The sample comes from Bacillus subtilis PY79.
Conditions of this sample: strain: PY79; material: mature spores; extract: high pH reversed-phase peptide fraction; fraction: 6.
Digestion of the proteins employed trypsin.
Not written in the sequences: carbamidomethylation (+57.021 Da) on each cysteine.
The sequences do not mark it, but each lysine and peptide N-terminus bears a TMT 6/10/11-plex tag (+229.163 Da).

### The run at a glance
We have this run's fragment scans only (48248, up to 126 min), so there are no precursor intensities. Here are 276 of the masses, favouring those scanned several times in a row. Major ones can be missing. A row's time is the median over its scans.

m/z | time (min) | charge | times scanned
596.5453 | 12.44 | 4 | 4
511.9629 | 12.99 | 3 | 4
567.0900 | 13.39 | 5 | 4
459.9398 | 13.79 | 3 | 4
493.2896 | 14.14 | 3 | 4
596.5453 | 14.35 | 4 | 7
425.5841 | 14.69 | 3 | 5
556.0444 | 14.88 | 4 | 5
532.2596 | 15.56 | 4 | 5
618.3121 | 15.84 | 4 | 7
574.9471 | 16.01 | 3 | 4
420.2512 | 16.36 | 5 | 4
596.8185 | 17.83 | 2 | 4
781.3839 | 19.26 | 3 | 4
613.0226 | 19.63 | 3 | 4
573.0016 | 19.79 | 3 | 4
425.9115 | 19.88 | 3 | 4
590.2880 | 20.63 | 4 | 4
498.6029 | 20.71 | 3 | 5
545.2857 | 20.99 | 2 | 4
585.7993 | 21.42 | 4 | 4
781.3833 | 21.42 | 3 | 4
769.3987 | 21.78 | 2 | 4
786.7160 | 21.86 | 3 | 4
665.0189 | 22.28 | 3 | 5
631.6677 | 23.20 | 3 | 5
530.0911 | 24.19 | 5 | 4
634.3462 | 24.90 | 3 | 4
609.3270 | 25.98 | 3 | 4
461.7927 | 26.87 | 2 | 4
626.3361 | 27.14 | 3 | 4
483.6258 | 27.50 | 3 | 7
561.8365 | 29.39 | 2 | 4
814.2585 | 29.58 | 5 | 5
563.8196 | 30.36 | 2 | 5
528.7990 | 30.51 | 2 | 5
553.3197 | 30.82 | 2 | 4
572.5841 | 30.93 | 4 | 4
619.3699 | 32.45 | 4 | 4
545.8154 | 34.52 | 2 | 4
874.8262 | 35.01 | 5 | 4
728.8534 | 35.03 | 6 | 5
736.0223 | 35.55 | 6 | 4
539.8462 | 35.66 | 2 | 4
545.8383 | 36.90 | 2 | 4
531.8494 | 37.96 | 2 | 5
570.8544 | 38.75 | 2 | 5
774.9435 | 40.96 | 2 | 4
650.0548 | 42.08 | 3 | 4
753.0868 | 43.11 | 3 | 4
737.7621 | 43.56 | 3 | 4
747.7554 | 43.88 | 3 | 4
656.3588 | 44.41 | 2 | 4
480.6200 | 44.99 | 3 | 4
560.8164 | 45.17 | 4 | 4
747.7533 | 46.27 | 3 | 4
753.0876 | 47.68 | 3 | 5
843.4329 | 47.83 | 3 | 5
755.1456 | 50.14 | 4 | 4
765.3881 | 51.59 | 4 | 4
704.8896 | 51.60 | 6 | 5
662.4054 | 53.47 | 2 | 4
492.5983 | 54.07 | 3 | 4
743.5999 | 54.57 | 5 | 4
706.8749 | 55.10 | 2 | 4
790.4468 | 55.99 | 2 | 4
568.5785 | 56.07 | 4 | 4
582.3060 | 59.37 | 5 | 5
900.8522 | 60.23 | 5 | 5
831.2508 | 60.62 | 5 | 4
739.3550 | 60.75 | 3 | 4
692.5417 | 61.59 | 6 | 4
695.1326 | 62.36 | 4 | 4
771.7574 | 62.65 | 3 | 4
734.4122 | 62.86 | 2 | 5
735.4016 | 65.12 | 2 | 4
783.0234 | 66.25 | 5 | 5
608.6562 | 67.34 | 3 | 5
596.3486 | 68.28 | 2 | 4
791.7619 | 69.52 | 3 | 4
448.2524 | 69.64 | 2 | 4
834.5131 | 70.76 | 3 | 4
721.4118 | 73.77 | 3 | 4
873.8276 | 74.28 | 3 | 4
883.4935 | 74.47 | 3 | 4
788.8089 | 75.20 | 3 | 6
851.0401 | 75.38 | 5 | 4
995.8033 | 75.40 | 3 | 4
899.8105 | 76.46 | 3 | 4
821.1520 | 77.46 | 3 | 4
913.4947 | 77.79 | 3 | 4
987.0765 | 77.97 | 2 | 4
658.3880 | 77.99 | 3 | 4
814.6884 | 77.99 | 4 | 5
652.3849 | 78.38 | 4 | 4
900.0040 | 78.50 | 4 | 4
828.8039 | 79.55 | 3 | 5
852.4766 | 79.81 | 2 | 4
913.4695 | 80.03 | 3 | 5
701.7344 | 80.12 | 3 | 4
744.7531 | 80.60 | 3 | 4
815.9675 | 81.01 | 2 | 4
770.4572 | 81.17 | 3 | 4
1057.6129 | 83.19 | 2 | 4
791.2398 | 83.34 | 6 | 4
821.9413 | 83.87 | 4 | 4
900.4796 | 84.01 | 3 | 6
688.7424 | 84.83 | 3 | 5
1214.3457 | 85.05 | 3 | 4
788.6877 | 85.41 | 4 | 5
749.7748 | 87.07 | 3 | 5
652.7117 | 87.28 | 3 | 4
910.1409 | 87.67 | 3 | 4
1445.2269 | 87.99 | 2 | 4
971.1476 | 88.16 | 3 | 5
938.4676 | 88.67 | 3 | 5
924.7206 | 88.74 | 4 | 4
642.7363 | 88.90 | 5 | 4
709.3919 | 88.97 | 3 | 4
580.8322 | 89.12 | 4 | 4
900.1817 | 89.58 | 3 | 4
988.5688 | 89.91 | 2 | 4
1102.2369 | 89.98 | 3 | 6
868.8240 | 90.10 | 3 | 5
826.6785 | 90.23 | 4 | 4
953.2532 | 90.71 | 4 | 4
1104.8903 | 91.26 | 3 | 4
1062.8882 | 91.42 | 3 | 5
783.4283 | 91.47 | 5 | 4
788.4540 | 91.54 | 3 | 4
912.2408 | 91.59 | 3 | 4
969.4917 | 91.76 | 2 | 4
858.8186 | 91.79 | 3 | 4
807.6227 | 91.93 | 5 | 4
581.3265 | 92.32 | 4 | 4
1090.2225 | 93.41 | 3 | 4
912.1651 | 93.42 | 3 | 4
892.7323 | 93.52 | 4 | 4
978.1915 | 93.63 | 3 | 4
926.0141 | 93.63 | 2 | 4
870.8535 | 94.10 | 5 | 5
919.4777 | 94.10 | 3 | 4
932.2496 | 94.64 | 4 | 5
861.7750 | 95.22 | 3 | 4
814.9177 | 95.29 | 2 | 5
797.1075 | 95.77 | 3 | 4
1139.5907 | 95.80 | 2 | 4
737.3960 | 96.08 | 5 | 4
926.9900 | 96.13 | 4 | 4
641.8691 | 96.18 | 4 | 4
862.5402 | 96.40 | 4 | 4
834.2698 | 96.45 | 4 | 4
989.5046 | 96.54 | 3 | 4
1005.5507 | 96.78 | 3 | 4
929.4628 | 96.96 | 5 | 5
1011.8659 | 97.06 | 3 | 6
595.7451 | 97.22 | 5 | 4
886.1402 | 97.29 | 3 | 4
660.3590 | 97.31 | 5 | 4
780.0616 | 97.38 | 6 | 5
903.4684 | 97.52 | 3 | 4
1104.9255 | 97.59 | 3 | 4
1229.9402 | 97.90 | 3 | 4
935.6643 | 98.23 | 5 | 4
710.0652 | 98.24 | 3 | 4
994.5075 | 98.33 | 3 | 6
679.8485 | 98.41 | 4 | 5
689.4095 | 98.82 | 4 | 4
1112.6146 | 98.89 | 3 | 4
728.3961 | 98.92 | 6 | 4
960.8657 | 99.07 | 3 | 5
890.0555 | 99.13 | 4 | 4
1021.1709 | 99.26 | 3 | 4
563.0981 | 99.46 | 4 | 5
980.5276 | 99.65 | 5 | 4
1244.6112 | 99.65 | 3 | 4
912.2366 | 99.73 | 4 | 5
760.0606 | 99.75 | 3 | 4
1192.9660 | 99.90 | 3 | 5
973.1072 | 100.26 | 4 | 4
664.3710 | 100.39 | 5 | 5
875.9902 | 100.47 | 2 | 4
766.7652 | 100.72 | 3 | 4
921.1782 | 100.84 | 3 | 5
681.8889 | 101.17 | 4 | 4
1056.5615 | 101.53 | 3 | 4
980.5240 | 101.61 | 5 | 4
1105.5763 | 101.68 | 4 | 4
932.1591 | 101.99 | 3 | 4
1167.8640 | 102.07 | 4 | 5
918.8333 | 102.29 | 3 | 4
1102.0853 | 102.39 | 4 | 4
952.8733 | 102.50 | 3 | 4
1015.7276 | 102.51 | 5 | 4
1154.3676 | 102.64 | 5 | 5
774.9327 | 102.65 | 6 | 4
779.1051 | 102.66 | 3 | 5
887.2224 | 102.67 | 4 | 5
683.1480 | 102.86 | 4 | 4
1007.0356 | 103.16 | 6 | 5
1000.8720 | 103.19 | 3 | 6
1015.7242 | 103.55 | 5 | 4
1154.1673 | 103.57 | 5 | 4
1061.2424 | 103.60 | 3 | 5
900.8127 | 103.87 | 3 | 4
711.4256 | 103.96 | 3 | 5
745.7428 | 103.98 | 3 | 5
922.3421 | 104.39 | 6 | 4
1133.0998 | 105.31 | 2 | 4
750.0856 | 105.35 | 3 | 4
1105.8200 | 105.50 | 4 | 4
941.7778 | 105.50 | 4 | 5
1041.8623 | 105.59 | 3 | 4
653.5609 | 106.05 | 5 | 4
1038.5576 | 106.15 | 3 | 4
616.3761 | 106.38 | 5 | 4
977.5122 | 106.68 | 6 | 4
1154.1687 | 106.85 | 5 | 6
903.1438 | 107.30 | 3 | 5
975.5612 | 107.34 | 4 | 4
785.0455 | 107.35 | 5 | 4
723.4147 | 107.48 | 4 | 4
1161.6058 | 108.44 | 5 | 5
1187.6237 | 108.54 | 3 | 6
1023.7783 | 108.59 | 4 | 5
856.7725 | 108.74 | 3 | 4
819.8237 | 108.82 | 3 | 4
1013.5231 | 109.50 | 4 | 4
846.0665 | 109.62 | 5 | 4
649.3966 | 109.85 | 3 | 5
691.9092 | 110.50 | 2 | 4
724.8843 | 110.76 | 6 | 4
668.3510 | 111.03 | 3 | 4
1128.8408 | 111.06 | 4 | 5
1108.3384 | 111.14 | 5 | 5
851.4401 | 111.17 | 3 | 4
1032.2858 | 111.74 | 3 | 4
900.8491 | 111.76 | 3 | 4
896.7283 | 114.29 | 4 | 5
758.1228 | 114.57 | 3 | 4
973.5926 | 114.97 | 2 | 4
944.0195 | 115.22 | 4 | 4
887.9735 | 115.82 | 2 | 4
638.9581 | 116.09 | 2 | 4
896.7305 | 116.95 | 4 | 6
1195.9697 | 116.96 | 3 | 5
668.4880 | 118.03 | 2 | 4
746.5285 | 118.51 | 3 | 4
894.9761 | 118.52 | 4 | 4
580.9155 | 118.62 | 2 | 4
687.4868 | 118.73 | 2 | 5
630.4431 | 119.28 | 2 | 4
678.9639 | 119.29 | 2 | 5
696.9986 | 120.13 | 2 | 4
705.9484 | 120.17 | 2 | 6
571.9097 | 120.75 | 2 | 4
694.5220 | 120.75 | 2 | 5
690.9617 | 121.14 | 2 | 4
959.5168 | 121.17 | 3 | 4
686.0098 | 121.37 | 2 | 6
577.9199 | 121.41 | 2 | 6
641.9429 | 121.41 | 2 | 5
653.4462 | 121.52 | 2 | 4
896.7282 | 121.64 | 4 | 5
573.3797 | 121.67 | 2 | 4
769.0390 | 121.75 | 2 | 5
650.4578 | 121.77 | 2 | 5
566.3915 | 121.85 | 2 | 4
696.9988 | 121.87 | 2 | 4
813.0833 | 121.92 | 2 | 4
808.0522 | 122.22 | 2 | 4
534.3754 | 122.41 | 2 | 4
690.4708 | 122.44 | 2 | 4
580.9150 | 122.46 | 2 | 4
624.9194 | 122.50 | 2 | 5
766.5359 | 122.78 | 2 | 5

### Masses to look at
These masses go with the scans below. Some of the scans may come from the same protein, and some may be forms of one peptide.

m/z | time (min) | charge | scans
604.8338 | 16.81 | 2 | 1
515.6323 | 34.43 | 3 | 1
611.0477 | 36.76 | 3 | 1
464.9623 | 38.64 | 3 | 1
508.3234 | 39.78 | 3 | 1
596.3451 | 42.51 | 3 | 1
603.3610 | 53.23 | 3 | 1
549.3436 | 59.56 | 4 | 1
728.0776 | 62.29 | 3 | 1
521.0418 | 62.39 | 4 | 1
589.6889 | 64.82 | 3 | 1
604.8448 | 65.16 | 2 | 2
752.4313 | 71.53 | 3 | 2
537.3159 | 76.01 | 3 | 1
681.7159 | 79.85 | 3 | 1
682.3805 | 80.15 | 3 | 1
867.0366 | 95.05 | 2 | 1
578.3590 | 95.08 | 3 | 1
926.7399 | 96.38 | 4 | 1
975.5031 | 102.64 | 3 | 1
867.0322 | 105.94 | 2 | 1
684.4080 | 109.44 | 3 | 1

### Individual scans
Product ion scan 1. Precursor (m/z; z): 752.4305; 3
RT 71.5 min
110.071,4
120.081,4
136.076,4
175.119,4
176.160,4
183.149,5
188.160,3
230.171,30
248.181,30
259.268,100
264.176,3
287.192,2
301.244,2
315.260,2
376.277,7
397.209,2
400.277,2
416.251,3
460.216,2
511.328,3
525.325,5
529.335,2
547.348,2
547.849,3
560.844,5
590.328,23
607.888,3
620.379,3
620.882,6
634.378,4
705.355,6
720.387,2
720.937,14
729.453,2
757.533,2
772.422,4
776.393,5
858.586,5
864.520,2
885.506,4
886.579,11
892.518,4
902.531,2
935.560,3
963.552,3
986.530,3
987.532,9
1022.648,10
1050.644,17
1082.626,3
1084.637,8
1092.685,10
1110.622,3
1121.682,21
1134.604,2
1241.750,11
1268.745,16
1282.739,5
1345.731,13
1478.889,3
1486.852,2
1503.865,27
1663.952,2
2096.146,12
Possible peptides: no peptide assigned

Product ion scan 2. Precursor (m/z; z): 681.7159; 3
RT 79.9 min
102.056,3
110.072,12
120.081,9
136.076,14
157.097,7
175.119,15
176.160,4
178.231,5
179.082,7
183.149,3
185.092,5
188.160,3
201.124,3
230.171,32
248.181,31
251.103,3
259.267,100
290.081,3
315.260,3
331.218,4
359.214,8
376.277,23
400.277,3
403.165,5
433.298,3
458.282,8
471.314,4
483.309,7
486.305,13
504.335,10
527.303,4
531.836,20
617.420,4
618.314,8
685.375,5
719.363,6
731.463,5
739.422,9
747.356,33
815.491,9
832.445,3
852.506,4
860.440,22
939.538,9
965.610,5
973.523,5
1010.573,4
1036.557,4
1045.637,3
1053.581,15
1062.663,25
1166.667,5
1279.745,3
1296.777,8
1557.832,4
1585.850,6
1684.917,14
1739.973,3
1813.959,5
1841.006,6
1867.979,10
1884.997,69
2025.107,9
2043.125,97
Possible peptides:
1. EVCELLNSLNRPLTR | fairly high
From: a variant or close relative of 3-dehydroquinate synthase (aroB, P31102)
Peak assignments: 102.06 [imm E] | 175.12 [y1] | 230.17 [cleaved tag] | 331.22 [a1] | 359.21 [b1] | 403.17 [internal CEL] | 458.28 [b2] | 486.31 [y4] | 618.31 [b3] | 719.36 [a4] | 739.42 [y6-NH3] | 747.36 [b4] | 832.45 [a5] | 852.51 [y7-NH3] | 860.44 [b5] | 939.54 [y8-NH3] | 973.52 [b6] | 1053.58 [y9-NH3] | 1166.67 [y10-NH3] | 1279.75 [y11-NH3] | 1296.78 [y11] | 1557.83 [b11] | 1585.85 [y13] | 1684.92 [y14] | 2043.13 [precursor]

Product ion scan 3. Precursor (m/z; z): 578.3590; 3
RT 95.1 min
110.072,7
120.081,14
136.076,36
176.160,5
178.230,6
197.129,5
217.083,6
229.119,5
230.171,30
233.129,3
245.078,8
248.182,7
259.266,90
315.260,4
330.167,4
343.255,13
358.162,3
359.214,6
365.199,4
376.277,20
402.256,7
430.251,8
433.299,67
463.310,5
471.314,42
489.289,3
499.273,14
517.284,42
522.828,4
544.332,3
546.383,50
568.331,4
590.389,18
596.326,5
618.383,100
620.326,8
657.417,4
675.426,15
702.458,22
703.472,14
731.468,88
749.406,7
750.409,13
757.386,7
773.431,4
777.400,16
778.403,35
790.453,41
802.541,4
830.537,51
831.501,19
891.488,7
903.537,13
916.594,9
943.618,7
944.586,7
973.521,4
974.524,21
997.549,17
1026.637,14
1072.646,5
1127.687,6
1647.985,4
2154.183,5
Possible peptides:
1. IQFIVLN[+0.9840]ELGK | high
From: 3-dehydroquinate synthase (aroB, P31102)
Peak assignments: 120.08 [imm F] | 217.08 [internal N[+0.9840]E-CO] | 229.12 [internal LN[+0.9840]] | 230.17 [cleaved tag] | 245.08 [internal N[+0.9840]E] | 315.26 [a1] | 343.26 [b1] | 358.16 [internal LN[+0.9840]E] | 376.28 [y1] | 433.30 [y2] | 471.31 [b2] | 546.38 [y3] | 590.39 [a3] | 618.38 [b3] | 657.42 [y4-H2O] | 675.43 [y4] | 703.47 [a4] | 731.47 [b4] | 773.43 [y5-NH3] | 790.45 [y5] | 802.54 [a5] | 830.54 [b5] | 903.54 [y6] | 943.62 [b6]

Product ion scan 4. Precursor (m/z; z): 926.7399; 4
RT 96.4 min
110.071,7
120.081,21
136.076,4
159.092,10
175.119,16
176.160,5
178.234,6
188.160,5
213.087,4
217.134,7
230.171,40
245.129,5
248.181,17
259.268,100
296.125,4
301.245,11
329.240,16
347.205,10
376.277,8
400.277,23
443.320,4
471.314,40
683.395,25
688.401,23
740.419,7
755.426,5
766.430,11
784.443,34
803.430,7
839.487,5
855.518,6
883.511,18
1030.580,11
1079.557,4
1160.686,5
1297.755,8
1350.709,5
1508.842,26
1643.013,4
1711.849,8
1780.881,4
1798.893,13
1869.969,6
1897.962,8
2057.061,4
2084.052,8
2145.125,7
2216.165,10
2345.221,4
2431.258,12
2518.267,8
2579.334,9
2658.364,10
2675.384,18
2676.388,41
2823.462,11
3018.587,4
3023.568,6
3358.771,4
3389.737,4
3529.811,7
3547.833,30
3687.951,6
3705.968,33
Possible peptides: none found

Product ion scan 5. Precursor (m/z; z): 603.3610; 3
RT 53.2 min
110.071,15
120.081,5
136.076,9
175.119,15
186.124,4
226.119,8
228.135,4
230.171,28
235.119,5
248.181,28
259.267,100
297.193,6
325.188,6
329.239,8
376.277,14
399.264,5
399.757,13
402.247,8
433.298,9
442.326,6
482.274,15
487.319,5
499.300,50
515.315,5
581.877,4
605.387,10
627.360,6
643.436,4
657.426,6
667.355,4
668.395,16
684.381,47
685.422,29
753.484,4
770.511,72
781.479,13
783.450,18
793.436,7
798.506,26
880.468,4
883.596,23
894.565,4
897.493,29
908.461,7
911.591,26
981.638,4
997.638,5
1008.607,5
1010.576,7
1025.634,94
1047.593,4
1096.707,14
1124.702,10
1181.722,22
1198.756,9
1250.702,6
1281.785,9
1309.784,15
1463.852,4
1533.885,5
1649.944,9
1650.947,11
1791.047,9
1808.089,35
Possible peptides:
1. REIGIINVGQPGAVR | high
From: 4-deoxy-L-threo-5-hexosulose-uronate ketol-isomerase (kduI, P50843)
Peak assignments: 175.12 [y1] | 226.12 [internal QP] | 228.14 [internal IN] | 230.17 [cleaved tag] | 325.19 [internal PGAV] | 399.76 [b5^2] | 402.25 [y4] | 482.27 [y5-NH3] | 487.32 [a2] | 499.30 [y5] | 515.32 [b2] | 627.36 [y6] | 657.43 [a4] | 667.36 [y7-NH3] | 668.40 [b4-NH3] | 684.38 [y7] | 685.42 [b4] | 770.51 [a5] | 781.48 [b5-NH3] | 783.45 [y8] | 798.51 [b5] | 880.47 [y9-NH3] | 883.60 [a6] | 894.57 [b6-NH3] | 897.49 [y9] | 911.59 [b6] | 997.64 [a7] | 1008.61 [b7-NH3] | 1010.58 [y10] | 1025.63 [b7] | 1096.71 [a8] | 1124.70 [b8] | 1181.72 [b9] | 1281.79 [a10] | 1309.78 [b10] | 1463.85 [b12]

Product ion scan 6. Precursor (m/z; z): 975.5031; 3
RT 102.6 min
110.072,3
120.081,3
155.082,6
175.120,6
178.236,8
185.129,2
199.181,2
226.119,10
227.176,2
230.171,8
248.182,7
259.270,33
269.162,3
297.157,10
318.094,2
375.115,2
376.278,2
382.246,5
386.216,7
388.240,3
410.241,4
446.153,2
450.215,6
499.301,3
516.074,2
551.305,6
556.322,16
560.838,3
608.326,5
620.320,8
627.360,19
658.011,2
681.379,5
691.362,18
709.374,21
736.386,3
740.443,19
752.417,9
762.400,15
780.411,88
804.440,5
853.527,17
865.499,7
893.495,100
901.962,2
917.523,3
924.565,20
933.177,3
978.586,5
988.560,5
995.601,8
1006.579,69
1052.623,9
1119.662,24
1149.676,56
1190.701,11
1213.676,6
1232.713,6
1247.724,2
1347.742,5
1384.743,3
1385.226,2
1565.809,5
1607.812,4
Possible peptides:
1. GTYGTALLLAGSDDM[+15.9949]PGAALLAGLGAM[+15.9949]R | high
From: ADP-dependent (S)-NAD(P)H-hydrate dehydratase (nnrD, P94368)
Peak assignments: 155.08 [internal PG] | 175.12 [y1] | 185.13 [internal AL] | 199.18 [internal LL-CO] | 226.12 [internal PGA] | 227.18 [internal LL] | 230.17 [cleaved tag] | 297.16 [internal PGAA] | 318.09 [internal SDD] | 375.12 [internal GSDD] | 386.22 [y4-CH4SO] | 388.24 [b2] | 410.24 [internal PGAAL] | 450.22 [y4] | 499.30 [y5-CH4SO] | 551.31 [b3] | 556.32 [y6-CH4SO] | 608.33 [b4] | 620.32 [y6] | 627.36 [y7-CH4SO] | 681.38 [a5] | 691.36 [y7] | 709.37 [b5] | 740.44 [y8-CH4SO] | 752.42 [a6] | 762.40 [b6-H2O] | 780.41 [b6] | 804.44 [y8] | 853.53 [y9-CH4SO] | 865.50 [a7] | 893.50 [b7] | 917.52 [y9] | 924.57 [y10-CH4SO] | 978.59 [a8] | 988.56 [y10] | 995.60 [y11-CH4SO] | 1006.58 [b8] | 1052.62 [y12-CH4SO] | 1119.66 [b9] | 1149.68 [y13-CH4SO] | 1190.70 [b10] | 1213.68 [y13] | 1247.72 [b11]

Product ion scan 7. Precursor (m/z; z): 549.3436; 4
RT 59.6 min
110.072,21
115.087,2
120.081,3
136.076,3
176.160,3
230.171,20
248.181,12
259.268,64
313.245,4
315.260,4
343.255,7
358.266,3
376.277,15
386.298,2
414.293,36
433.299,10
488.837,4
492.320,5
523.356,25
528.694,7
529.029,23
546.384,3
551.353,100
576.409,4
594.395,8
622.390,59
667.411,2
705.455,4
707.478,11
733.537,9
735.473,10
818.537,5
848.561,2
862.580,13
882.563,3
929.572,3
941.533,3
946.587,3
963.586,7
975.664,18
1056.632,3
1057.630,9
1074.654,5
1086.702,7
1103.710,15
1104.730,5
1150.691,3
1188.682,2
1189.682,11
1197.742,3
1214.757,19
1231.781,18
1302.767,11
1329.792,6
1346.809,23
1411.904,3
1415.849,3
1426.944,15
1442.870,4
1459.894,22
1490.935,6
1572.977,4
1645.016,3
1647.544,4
Possible peptides:
1. LAHAILDQQLEKK | high
From: Uncharacterized RNA pseudouridine synthase YhcT (yhcT, P54604)
Peak assignments: 110.07 [imm H] | 230.17 [cleaved tag] | 315.26 [a1] | 343.26 [b1] | 358.27 [y1-H2O] | 376.28 [y1] | 386.30 [a2] | 414.29 [b2] | 523.36 [a3] | 551.35 [b3] | 594.40 [a4] | 622.39 [b4] | 707.48 [a5] | 733.54 [y2] | 735.47 [b5] | 848.56 [b6] | 862.58 [y3] | 963.59 [b7] | 975.66 [y4] | 1086.70 [y5-NH3] | 1214.76 [y6-NH3] | 1231.78 [y6] | 1329.79 [y7-NH3] | 1346.81 [y7] | 1442.87 [y8-NH3] | 1459.89 [y8] | 1572.98 [y9]

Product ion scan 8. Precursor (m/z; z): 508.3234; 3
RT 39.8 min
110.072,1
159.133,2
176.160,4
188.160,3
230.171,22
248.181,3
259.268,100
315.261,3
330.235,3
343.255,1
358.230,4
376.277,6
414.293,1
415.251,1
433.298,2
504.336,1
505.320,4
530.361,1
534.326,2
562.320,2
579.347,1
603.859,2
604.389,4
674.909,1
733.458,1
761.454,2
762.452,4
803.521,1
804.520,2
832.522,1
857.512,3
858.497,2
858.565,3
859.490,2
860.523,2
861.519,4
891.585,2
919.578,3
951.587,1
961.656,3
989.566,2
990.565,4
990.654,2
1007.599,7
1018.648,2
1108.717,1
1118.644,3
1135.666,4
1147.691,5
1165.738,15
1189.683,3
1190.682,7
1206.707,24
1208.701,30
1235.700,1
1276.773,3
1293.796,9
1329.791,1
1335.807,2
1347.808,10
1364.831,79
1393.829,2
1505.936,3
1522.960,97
Possible peptides:
1. QGFKVEK | fairly high
From: FMN reductase [NAD(P)H] (nfrA2, P94424)
Peak assignments: 230.17 [cleaved tag] | 330.24 [a1] | 358.23 [b1] | 376.28 [y1] | 415.25 [b2] | 505.32 [y2] | 534.33 [a3] | 562.32 [b3] | 604.39 [y3] | 891.59 [a4] | 919.58 [b4] | 961.66 [y4] | 990.65 [a5] | 1018.65 [b5] | 1108.72 [y5] | 1147.69 [b6] | 1165.74 [y6] | 1522.96 [precursor]

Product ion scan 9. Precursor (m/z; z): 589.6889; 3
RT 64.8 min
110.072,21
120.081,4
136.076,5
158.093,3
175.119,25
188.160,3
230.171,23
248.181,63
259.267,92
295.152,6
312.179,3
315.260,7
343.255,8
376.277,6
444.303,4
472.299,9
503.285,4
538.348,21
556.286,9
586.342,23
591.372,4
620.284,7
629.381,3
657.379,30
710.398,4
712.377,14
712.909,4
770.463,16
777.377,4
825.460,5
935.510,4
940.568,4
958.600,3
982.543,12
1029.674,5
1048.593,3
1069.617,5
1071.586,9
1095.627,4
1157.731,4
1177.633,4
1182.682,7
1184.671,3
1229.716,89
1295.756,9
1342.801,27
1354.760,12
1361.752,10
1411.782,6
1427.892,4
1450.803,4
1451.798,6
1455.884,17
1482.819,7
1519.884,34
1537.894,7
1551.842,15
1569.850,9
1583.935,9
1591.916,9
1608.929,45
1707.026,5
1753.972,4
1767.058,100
Possible peptides:
1. IEKQ[+0.9840]IRN[+0.9840]LHR | low
From: Transposase (J5227_18640, A0A8I1WG82), if the peptide is right
Peak assignments: 110.07 [imm H] | 158.09 [y1-NH3] | 175.12 [y1] | 230.17 [cleaved tag] | 295.15 [y2-NH3] | 312.18 [y2] | 315.26 [a1] | 343.26 [b1] | 444.30 [a2] | 472.30 [b2] | 712.91 [y9^2] | 958.60 [b4] | 1342.80 [b7] | 1455.88 [b8] | 1767.06 [precursor]

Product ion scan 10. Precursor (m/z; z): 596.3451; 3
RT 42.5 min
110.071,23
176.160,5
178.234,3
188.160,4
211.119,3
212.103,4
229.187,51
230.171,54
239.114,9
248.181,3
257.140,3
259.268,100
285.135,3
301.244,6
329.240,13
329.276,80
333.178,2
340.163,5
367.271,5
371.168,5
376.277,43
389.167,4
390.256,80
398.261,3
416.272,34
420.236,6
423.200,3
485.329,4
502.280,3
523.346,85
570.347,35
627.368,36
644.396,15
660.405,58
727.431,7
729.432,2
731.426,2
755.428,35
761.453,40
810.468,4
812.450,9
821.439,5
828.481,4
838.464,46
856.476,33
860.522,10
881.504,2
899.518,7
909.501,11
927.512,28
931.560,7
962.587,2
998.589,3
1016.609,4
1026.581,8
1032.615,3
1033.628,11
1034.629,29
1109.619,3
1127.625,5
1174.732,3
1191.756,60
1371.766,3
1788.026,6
Possible peptides:
1. VSPGGQTAVTHFK | high
From: Uncharacterized RNA pseudouridine synthase YhcT (yhcT, P54604)
Peak assignments: 110.07 [imm H] | 211.12 [internal TH-CO] | 212.10 [internal PGG] | 230.17 [cleaved tag] | 239.11 [internal TH] | 257.14 [internal HF-CO] | 285.14 [internal HF] | 301.24 [a1] | 329.24 [b1] | 340.16 [internal PGGQ] | 376.28 [y1] | 398.26 [b2-H2O] | 416.27 [b2] | 485.33 [a3] | 523.35 [y2] | 570.35 [b4] | 627.37 [b5] | 660.41 [y3] | 727.43 [a6] | 755.43 [b6] | 761.45 [y4] | 828.48 [a7] | 838.46 [b7-H2O] | 856.48 [b7] | 860.52 [y5] | 899.52 [a8] | 909.50 [b8-H2O] | 927.51 [b8] | 931.56 [y6] | 998.59 [a9] | 1026.58 [b9] | 1032.62 [y7] | 1109.62 [b10-H2O] | 1127.63 [b10] | 1371.77 [y11]

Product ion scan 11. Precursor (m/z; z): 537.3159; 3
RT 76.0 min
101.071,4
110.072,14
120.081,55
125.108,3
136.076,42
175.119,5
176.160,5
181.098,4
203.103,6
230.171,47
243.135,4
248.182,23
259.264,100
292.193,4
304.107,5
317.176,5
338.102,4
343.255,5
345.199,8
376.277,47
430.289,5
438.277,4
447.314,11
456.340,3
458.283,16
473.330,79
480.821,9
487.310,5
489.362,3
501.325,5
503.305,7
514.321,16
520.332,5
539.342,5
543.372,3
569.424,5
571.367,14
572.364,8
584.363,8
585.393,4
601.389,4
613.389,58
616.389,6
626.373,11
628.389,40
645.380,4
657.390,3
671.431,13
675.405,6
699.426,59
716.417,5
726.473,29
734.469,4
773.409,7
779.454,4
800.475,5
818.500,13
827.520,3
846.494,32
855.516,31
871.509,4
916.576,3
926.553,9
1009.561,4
Possible peptides:
1. N[+0.9840]LIGAFYQPK | high
From: 3-dehydroquinate synthase (aroB, P31102)
Peak assignments: 101.07 [imm Q] | 120.08 [imm F] | 136.08 [imm Y] | 230.17 [cleaved tag] | 345.20 [b1] | 376.28 [y1] | 430.29 [a2] | 458.28 [b2] | 473.33 [y2] | 543.37 [a3] | 571.37 [b3] | 584.36 [y3-NH3] | 601.39 [y3] | 628.39 [b4] | 671.43 [a5] | 699.43 [b5] | 818.50 [a6] | 846.49 [b6] | 1009.56 [b7]

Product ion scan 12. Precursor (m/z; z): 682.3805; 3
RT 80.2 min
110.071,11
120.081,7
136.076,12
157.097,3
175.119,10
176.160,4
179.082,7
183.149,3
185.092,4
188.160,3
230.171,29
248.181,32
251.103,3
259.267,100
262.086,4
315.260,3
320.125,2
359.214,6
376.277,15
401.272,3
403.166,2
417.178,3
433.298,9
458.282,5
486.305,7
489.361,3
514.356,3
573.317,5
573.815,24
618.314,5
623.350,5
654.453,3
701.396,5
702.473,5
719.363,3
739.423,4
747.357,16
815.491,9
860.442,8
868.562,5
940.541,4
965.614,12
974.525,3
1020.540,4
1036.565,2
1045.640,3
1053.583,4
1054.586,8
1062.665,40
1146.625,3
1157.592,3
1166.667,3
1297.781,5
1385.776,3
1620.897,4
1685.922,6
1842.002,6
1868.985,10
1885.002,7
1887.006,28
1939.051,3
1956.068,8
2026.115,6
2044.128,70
Possible peptides:
1. EVCELLNSLNRPLTR as its M+2 isotope | fairly high
From: a variant or close relative of 3-dehydroquinate synthase (aroB, P31102)
Peak assignments: 175.12 [y1] | 230.17 [cleaved tag] | 359.21 [b1] | 458.28 [b2] | 486.31 [y4] | 618.31 [b3] | 719.36 [a4] | 739.42 [y6-NH3] | 747.36 [b4] | 860.44 [b5] | 1053.58 [y9-NH3] | 1054.59 [y9-NH3 iso1] | 1166.67 [y10-NH3]

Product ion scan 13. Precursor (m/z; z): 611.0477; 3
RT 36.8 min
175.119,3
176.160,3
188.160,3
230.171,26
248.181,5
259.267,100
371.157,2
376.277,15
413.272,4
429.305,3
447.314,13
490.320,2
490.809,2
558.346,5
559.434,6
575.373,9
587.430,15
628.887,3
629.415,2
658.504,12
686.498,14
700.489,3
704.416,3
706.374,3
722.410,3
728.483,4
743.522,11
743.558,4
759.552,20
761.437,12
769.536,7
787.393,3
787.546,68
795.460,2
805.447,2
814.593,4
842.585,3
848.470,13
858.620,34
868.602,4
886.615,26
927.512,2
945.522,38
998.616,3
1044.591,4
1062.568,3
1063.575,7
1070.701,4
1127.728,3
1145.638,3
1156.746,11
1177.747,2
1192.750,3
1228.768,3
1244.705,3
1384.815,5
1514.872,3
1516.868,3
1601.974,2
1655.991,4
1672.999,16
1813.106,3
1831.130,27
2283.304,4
Possible peptides:
1. KVTVPSGEQAK | high
From: 3-dehydroquinate synthase (aroB, P31102)
Peak assignments: 230.17 [cleaved tag] | 371.16 [internal PSGE] | 376.28 [y1] | 429.31 [y2-H2O] | 447.31 [y2] | 558.35 [y3-NH3] | 559.43 [a1] | 575.37 [y3] | 587.43 [b1] | 628.89 [b8^2] | 658.50 [a2] | 686.50 [b2] | 704.42 [y4] | 759.55 [a3] | 761.44 [y5] | 769.54 [b3-H2O] | 787.55 [b3] | 848.47 [y6] | 858.62 [a4] | 868.60 [b4-H2O] | 886.62 [b4] | 927.51 [y7-H2O] | 945.52 [y7] | 1044.59 [y8] | 1070.70 [b6] | 1127.73 [b7] | 1145.64 [y9] | 1244.71 [y10] | 1384.82 [b9] | 1831.13 [precursor]

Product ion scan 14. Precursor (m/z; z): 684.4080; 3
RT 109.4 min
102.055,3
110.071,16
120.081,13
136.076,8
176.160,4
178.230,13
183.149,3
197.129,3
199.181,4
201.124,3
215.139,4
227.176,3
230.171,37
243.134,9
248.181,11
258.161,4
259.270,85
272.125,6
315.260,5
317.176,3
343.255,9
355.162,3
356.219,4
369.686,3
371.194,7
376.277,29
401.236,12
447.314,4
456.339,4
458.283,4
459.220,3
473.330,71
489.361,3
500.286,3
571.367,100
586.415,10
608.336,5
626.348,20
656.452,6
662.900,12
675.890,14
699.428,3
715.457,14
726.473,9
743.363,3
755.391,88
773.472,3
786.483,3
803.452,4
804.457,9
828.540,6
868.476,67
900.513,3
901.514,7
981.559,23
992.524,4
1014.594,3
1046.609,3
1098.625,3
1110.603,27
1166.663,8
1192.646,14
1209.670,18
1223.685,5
Possible peptides:
1. GNPQELIELLELPK | high
From: FMN reductase [NAD(P)H] (nfrA2, P94424)
Peak assignments: 102.06 [imm E] | 199.18 [internal LI-CO] | 215.14 [internal EL-CO] | 227.18 [internal LI] | 230.17 [cleaved tag] | 243.13 [internal EL] | 355.16 [internal PQE] | 356.22 [internal ELI] | 371.19 [internal QEL] | 376.28 [y1] | 401.24 [b2] | 473.33 [y2] | 586.42 [y3] | 608.34 [b4-H2O] | 626.35 [b4] | 715.46 [y4] | 755.39 [b5] | 828.54 [y5] | 868.48 [b6] | 981.56 [b7] | 1110.60 [b8] | 1223.69 [b9]

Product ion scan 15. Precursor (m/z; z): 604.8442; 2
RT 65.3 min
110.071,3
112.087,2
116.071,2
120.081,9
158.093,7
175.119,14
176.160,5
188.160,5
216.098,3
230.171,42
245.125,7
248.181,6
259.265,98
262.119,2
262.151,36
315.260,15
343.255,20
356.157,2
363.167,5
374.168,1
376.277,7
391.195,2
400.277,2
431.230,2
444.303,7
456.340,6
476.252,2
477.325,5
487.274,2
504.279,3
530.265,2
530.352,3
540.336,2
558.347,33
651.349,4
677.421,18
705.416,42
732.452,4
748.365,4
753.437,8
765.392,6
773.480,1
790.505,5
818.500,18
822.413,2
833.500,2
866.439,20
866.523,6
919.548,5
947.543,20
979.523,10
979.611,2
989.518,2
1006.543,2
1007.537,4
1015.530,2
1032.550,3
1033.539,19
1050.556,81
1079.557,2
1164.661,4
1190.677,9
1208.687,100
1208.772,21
Possible peptides:
1. LTNFLESR | high
From: HPr kinase/phosphorylase (hprK, O34483)
Peak assignments: 112.09 [imm R-NH3] | 120.08 [imm F] | 158.09 [y1-NH3] | 175.12 [y1] | 230.17 [cleaved tag] | 245.13 [y2-NH3] | 262.15 [y2] | 315.26 [a1] | 343.26 [b1] | 363.17 [internal TNF] | 374.17 [y3-NH3] | 391.20 [y3] | 444.30 [b2] | 476.25 [internal TNFL] | 504.28 [y4] | 530.35 [a3] | 540.34 [b3-H2O] | 558.35 [b3] | 651.35 [y5] | 677.42 [a4] | 705.42 [b4] | 748.37 [y6-NH3] | 765.39 [y6] | 790.51 [a5] | 818.50 [b5] | 866.44 [y7] | 919.55 [a6] | 947.54 [b6] | 1208.69 [precursor]

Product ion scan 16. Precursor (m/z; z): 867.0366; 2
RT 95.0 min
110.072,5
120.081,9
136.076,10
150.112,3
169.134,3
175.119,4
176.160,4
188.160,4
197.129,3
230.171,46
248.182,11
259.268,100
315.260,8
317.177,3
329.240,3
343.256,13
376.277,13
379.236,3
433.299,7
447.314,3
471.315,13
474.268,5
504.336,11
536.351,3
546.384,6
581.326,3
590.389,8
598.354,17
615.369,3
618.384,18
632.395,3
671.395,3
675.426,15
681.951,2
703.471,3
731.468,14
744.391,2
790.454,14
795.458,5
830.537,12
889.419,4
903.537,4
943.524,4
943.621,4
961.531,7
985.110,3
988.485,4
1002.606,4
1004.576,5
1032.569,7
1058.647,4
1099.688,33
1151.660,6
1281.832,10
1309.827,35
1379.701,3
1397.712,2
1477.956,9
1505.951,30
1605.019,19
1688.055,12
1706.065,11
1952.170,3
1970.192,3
Same neutral mass as scan 3, in a different charge state and at about the same time. The peaks in common include that scan's b5, b6, y1, y2, y3, y4, y5 and y6.
Possible peptides:
1. IQFIVLN[+0.9840]ELGK | high
From: 3-dehydroquinate synthase (aroB, P31102)
Peak assignments: 120.08 [imm F] | 230.17 [cleaved tag] | 315.26 [a1] | 343.26 [b1] | 376.28 [y1] | 433.30 [y2] | 471.32 [b2] | 546.38 [y3] | 590.39 [a3] | 618.38 [b3] | 675.43 [y4] | 703.47 [a4] | 731.47 [b4] | 790.45 [y5] | 830.54 [b5] | 903.54 [y6] | 943.62 [b6] | 1002.61 [y7] | 1058.65 [b7]

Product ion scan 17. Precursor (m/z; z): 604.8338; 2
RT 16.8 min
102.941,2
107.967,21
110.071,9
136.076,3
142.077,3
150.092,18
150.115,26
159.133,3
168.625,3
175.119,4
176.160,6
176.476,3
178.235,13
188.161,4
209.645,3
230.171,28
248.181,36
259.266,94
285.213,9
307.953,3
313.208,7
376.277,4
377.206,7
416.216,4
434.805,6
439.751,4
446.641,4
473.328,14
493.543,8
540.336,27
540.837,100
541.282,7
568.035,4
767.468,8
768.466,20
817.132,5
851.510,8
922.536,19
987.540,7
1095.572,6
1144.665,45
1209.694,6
Possible peptides: unidentified

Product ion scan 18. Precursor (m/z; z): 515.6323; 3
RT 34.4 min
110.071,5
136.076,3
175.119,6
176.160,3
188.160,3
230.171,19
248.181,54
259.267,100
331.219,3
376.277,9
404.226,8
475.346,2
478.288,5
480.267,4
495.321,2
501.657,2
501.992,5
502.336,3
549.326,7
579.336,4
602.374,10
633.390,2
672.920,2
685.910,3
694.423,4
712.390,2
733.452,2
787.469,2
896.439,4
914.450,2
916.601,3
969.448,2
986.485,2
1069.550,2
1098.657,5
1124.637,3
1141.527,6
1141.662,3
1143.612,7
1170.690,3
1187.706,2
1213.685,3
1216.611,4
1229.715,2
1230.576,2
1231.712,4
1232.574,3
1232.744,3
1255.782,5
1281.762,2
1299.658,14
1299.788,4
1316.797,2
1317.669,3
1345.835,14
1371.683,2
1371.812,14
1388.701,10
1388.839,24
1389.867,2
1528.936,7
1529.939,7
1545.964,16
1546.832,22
Possible peptides:
1. YSVHPEQVK | fairly high
From: 4-deoxy-L-threo-5-hexosulose-uronate ketol-isomerase (kduI, P50843)
Peak assignments: 110.07 [imm H] | 136.08 [imm Y] | 230.17 [cleaved tag] | 376.28 [y1] | 475.35 [y2] | 480.27 [b2] | 579.34 [b3]

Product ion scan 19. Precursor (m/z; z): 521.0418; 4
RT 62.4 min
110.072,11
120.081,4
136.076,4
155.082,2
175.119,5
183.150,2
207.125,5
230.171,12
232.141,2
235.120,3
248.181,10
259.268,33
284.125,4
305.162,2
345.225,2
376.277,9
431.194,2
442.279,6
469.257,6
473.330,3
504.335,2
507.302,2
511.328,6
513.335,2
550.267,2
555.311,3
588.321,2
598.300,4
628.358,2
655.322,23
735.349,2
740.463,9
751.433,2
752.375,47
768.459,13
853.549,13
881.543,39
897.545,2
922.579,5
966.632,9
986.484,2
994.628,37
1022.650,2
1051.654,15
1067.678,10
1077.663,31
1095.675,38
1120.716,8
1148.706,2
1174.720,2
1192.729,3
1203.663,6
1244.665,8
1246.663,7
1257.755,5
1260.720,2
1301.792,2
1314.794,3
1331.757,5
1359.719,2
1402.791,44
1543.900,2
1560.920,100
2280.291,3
Possible peptides:
1. REGPVILTPHPGEFFR | high
From: ADP-dependent (S)-NAD(P)H-hydrate dehydratase (nnrD, P94368)
Peak assignments: 110.07 [imm H] | 120.08 [imm F] | 155.08 [internal GP] | 175.12 [y1] | 207.13 [internal PH-CO] | 230.17 [cleaved tag] | 235.12 [internal PH] | 284.13 [internal EGP] | 305.16 [y2-NH3] | 431.19 [internal PGEF] | 469.26 [y3] | 555.31 [b3-NH3] | 598.30 [y4] | 655.32 [y5] | 735.35 [y6-NH3] | 740.46 [a5] | 751.43 [b5-NH3] | 752.38 [y6] | 768.46 [b5] | 853.55 [a6] | 881.54 [b6] | 966.63 [a7] | 986.48 [y8] | 994.63 [b7] | 1067.68 [a8] | 1077.66 [b8-H2O] | 1095.68 [b8] | 1174.72 [b9-H2O] | 1192.73 [b9]

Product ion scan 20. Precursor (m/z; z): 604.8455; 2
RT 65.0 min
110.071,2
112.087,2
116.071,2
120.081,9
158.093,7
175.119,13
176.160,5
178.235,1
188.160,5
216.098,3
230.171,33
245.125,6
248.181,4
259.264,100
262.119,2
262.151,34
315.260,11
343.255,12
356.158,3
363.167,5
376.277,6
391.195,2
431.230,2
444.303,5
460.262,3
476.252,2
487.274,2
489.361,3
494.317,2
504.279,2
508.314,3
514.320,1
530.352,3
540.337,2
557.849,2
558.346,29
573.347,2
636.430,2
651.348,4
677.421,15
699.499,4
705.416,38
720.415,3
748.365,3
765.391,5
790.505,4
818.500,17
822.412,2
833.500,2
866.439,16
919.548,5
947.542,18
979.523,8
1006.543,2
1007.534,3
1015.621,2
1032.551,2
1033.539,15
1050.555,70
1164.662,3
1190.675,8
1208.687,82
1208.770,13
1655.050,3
Same precursor as scan 15 and at about the same time. The peaks in common include scan 15's b6, y1, y2, y3, y4, y5, y6 and y7.
Possible peptides:
1. LTNFLESR | high
From: HPr kinase/phosphorylase (hprK, O34483)
Peak assignments: 112.09 [imm R-NH3] | 120.08 [imm F] | 158.09 [y1-NH3] | 175.12 [y1] | 230.17 [cleaved tag] | 245.13 [y2-NH3] | 262.15 [y2] | 315.26 [a1] | 343.26 [b1] | 363.17 [internal TNF] | 391.20 [y3] | 444.30 [b2] | 476.25 [internal TNFL] | 504.28 [y4] | 530.35 [a3] | 540.34 [b3-H2O] | 558.35 [b3] | 651.35 [y5] | 677.42 [a4] | 705.42 [b4] | 748.37 [y6-NH3] | 765.39 [y6] | 790.51 [a5] | 818.50 [b5] | 866.44 [y7] | 919.55 [a6] | 947.54 [b6] | 1208.69 [precursor]

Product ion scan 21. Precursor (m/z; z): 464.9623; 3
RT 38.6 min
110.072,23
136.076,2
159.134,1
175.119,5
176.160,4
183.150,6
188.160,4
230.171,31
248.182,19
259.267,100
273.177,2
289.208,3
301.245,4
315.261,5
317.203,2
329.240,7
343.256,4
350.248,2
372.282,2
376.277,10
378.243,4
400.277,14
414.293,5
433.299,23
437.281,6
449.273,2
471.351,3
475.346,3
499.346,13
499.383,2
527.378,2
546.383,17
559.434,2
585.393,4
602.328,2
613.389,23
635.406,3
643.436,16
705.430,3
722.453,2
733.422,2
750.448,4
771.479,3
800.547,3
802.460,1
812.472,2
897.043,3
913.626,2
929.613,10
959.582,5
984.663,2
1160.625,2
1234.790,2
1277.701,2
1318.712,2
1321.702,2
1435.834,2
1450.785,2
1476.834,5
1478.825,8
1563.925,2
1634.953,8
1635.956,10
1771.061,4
Possible peptides:
1. VAVNHPLGK | high
From: 3-dehydroquinate synthase (aroB, P31102)
Peak assignments: 110.07 [imm H] | 230.17 [cleaved tag] | 301.25 [a1] | 329.24 [b1] | 372.28 [a2] | 376.28 [y1] | 400.28 [b2] | 433.30 [y2] | 471.35 [a3] | 499.35 [b3] | 546.38 [y3] | 585.39 [a4] | 613.39 [b4] | 643.44 [y4] | 722.45 [a5] | 733.42 [b5-NH3] | 750.45 [b5]

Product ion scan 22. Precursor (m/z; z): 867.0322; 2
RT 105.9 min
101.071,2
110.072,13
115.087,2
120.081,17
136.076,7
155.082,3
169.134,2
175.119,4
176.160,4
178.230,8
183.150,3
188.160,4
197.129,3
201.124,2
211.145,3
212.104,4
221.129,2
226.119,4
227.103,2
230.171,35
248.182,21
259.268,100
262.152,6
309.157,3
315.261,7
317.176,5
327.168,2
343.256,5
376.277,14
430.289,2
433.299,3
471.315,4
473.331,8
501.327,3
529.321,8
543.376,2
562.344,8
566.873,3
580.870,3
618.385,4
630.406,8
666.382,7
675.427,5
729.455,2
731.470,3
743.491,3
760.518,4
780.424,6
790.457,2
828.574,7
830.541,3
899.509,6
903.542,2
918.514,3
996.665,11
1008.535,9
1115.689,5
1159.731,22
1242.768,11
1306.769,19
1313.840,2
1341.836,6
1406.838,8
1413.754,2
Same neutral mass as scan 3, at another charge, but 11 min later. The peaks in common include that scan's b3, b4, b5, y1, y2, y4, y5 and y6.
Possible peptides:
1. IQFIVLN[+0.9840]ELGK | fairly high
From: 3-dehydroquinate synthase (aroB, P31102)
Peak assignments: 101.07 [imm Q] | 120.08 [imm F] | 230.17 [cleaved tag] | 315.26 [a1] | 343.26 [b1] | 376.28 [y1] | 433.30 [y2] | 471.32 [b2] | 618.39 [b3] | 675.43 [y4] | 731.47 [b4] | 790.46 [y5] | 830.54 [b5] | 903.54 [y6] | 1115.69 [y8]

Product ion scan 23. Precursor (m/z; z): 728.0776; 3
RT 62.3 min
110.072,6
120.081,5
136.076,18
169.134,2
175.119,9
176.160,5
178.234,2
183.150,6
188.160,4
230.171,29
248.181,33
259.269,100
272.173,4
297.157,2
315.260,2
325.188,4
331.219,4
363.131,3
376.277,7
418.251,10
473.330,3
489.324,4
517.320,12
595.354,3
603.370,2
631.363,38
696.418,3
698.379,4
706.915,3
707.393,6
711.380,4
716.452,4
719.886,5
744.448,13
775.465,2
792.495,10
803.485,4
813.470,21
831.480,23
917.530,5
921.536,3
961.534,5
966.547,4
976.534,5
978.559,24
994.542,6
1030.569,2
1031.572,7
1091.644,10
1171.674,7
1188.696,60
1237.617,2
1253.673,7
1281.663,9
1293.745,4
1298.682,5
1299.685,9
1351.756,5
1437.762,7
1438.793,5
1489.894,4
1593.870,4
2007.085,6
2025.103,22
Possible peptides:
1. TSVNLSYPIGEYKPR | high
From: Putative metal-dependent hydrolase YfiT (yfiT, O31562)
Peak assignments: 136.08 [imm Y] | 175.12 [y1] | 230.17 [cleaved tag] | 272.17 [y2] | 331.22 [b1] | 418.25 [b2] | 489.32 [a3] | 517.32 [b3] | 603.37 [a4] | 631.36 [b4] | 707.39 [internal GEYK] | 711.38 [y10-NH3^2] | 716.45 [a5] | 744.45 [b5] | 775.47 [y4-NH3] | 792.50 [y4] | 803.49 [a6] | 813.47 [b6-H2O] | 831.48 [b6] | 917.53 [internal PIGEYK] | 921.54 [y5] | 961.53 [y6-NH3] | 966.55 [a7] | 976.53 [b7-H2O] | 978.56 [y6] | 994.54 [b7] | 1091.64 [y7] | 1171.67 [y8-NH3] | 1188.70 [y8] | 1351.76 [y9] | 1438.79 [y10]

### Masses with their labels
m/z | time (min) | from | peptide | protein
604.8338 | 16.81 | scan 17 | unknown | -
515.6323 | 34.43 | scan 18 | YSVHPEQVK | kduI
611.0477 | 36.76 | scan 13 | KVTVPSGEQAK | aroB
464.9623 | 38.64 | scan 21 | VAVNHPLGK | aroB
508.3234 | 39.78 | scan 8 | QGFKVEK | nfrA2
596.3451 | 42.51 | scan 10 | VSPGGQTAVTHFK | yhcT
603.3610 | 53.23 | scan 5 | REIGIINVGQPGAVR | kduI
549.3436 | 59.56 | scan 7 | LAHAILDQQLEKK | yhcT
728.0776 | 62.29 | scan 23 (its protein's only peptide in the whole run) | TSVNLSYPIGEYKPR | yfiT (rests on one peptide)
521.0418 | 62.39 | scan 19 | REGPVILTPHPGEFFR | nnrD
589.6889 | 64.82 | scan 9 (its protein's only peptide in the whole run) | IEKQ[+0.9840]IRN[+0.9840]LHR (uncertain) | Transposase (A0A8I1WG82), if the peptide is right (rests on one peptide)
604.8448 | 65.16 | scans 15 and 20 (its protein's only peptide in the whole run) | LTNFLESR | hprK (rests on one peptide)
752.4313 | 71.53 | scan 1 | unknown | -
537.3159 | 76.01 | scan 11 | N[+0.9840]LIGAFYQPK | aroB
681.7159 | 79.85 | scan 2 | EVCELLNSLNRPLTR | a variant or close relative of aroB
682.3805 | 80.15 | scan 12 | EVCELLNSLNRPLTR as its M+2 isotope | a variant or close relative of aroB
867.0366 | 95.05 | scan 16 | IQFIVLN[+0.9840]ELGK | aroB
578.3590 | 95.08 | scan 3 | IQFIVLN[+0.9840]ELGK | aroB
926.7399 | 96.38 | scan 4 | unknown | -
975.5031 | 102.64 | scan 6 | GTYGTALLLAGSDDM[+15.9949]PGAALLAGLGAM[+15.9949]R | nnrD
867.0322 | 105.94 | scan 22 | IQFIVLN[+0.9840]ELGK | aroB
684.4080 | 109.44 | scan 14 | GNPQELIELLELPK | nfrA2

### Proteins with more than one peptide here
- Scans 2, 3, 11, 12, 13, 16, 21 and 22: 5 peptides of 3-dehydroquinate synthase (aroB, P31102) or of its close relatives.
- Scans 5 and 18: 2 peptides of 4-deoxy-L-threo-5-hexosulose-uronate ketol-isomerase (kduI, P50843). These scans cover residues 5-13 and 74-88 of its 275 residues.
- Scans 6 and 19: 2 peptides of ADP-dependent (S)-NAD(P)H-hydrate dehydratase (nnrD, P94368). These scans cover residues 25-52 and 140-155 of its 276 residues.
- Scans 7 and 10: 2 peptides of Uncharacterized RNA pseudouridine synthase YhcT (yhcT, P54604). These scans cover residues 152-164 and 201-213 of its 302 residues.
- Scans 8 and 14: 2 peptides of FMN reductase [NAD(P)H] (nfrA2, P94424). These scans cover residues 140-153 and 243-249 of its 249 residues.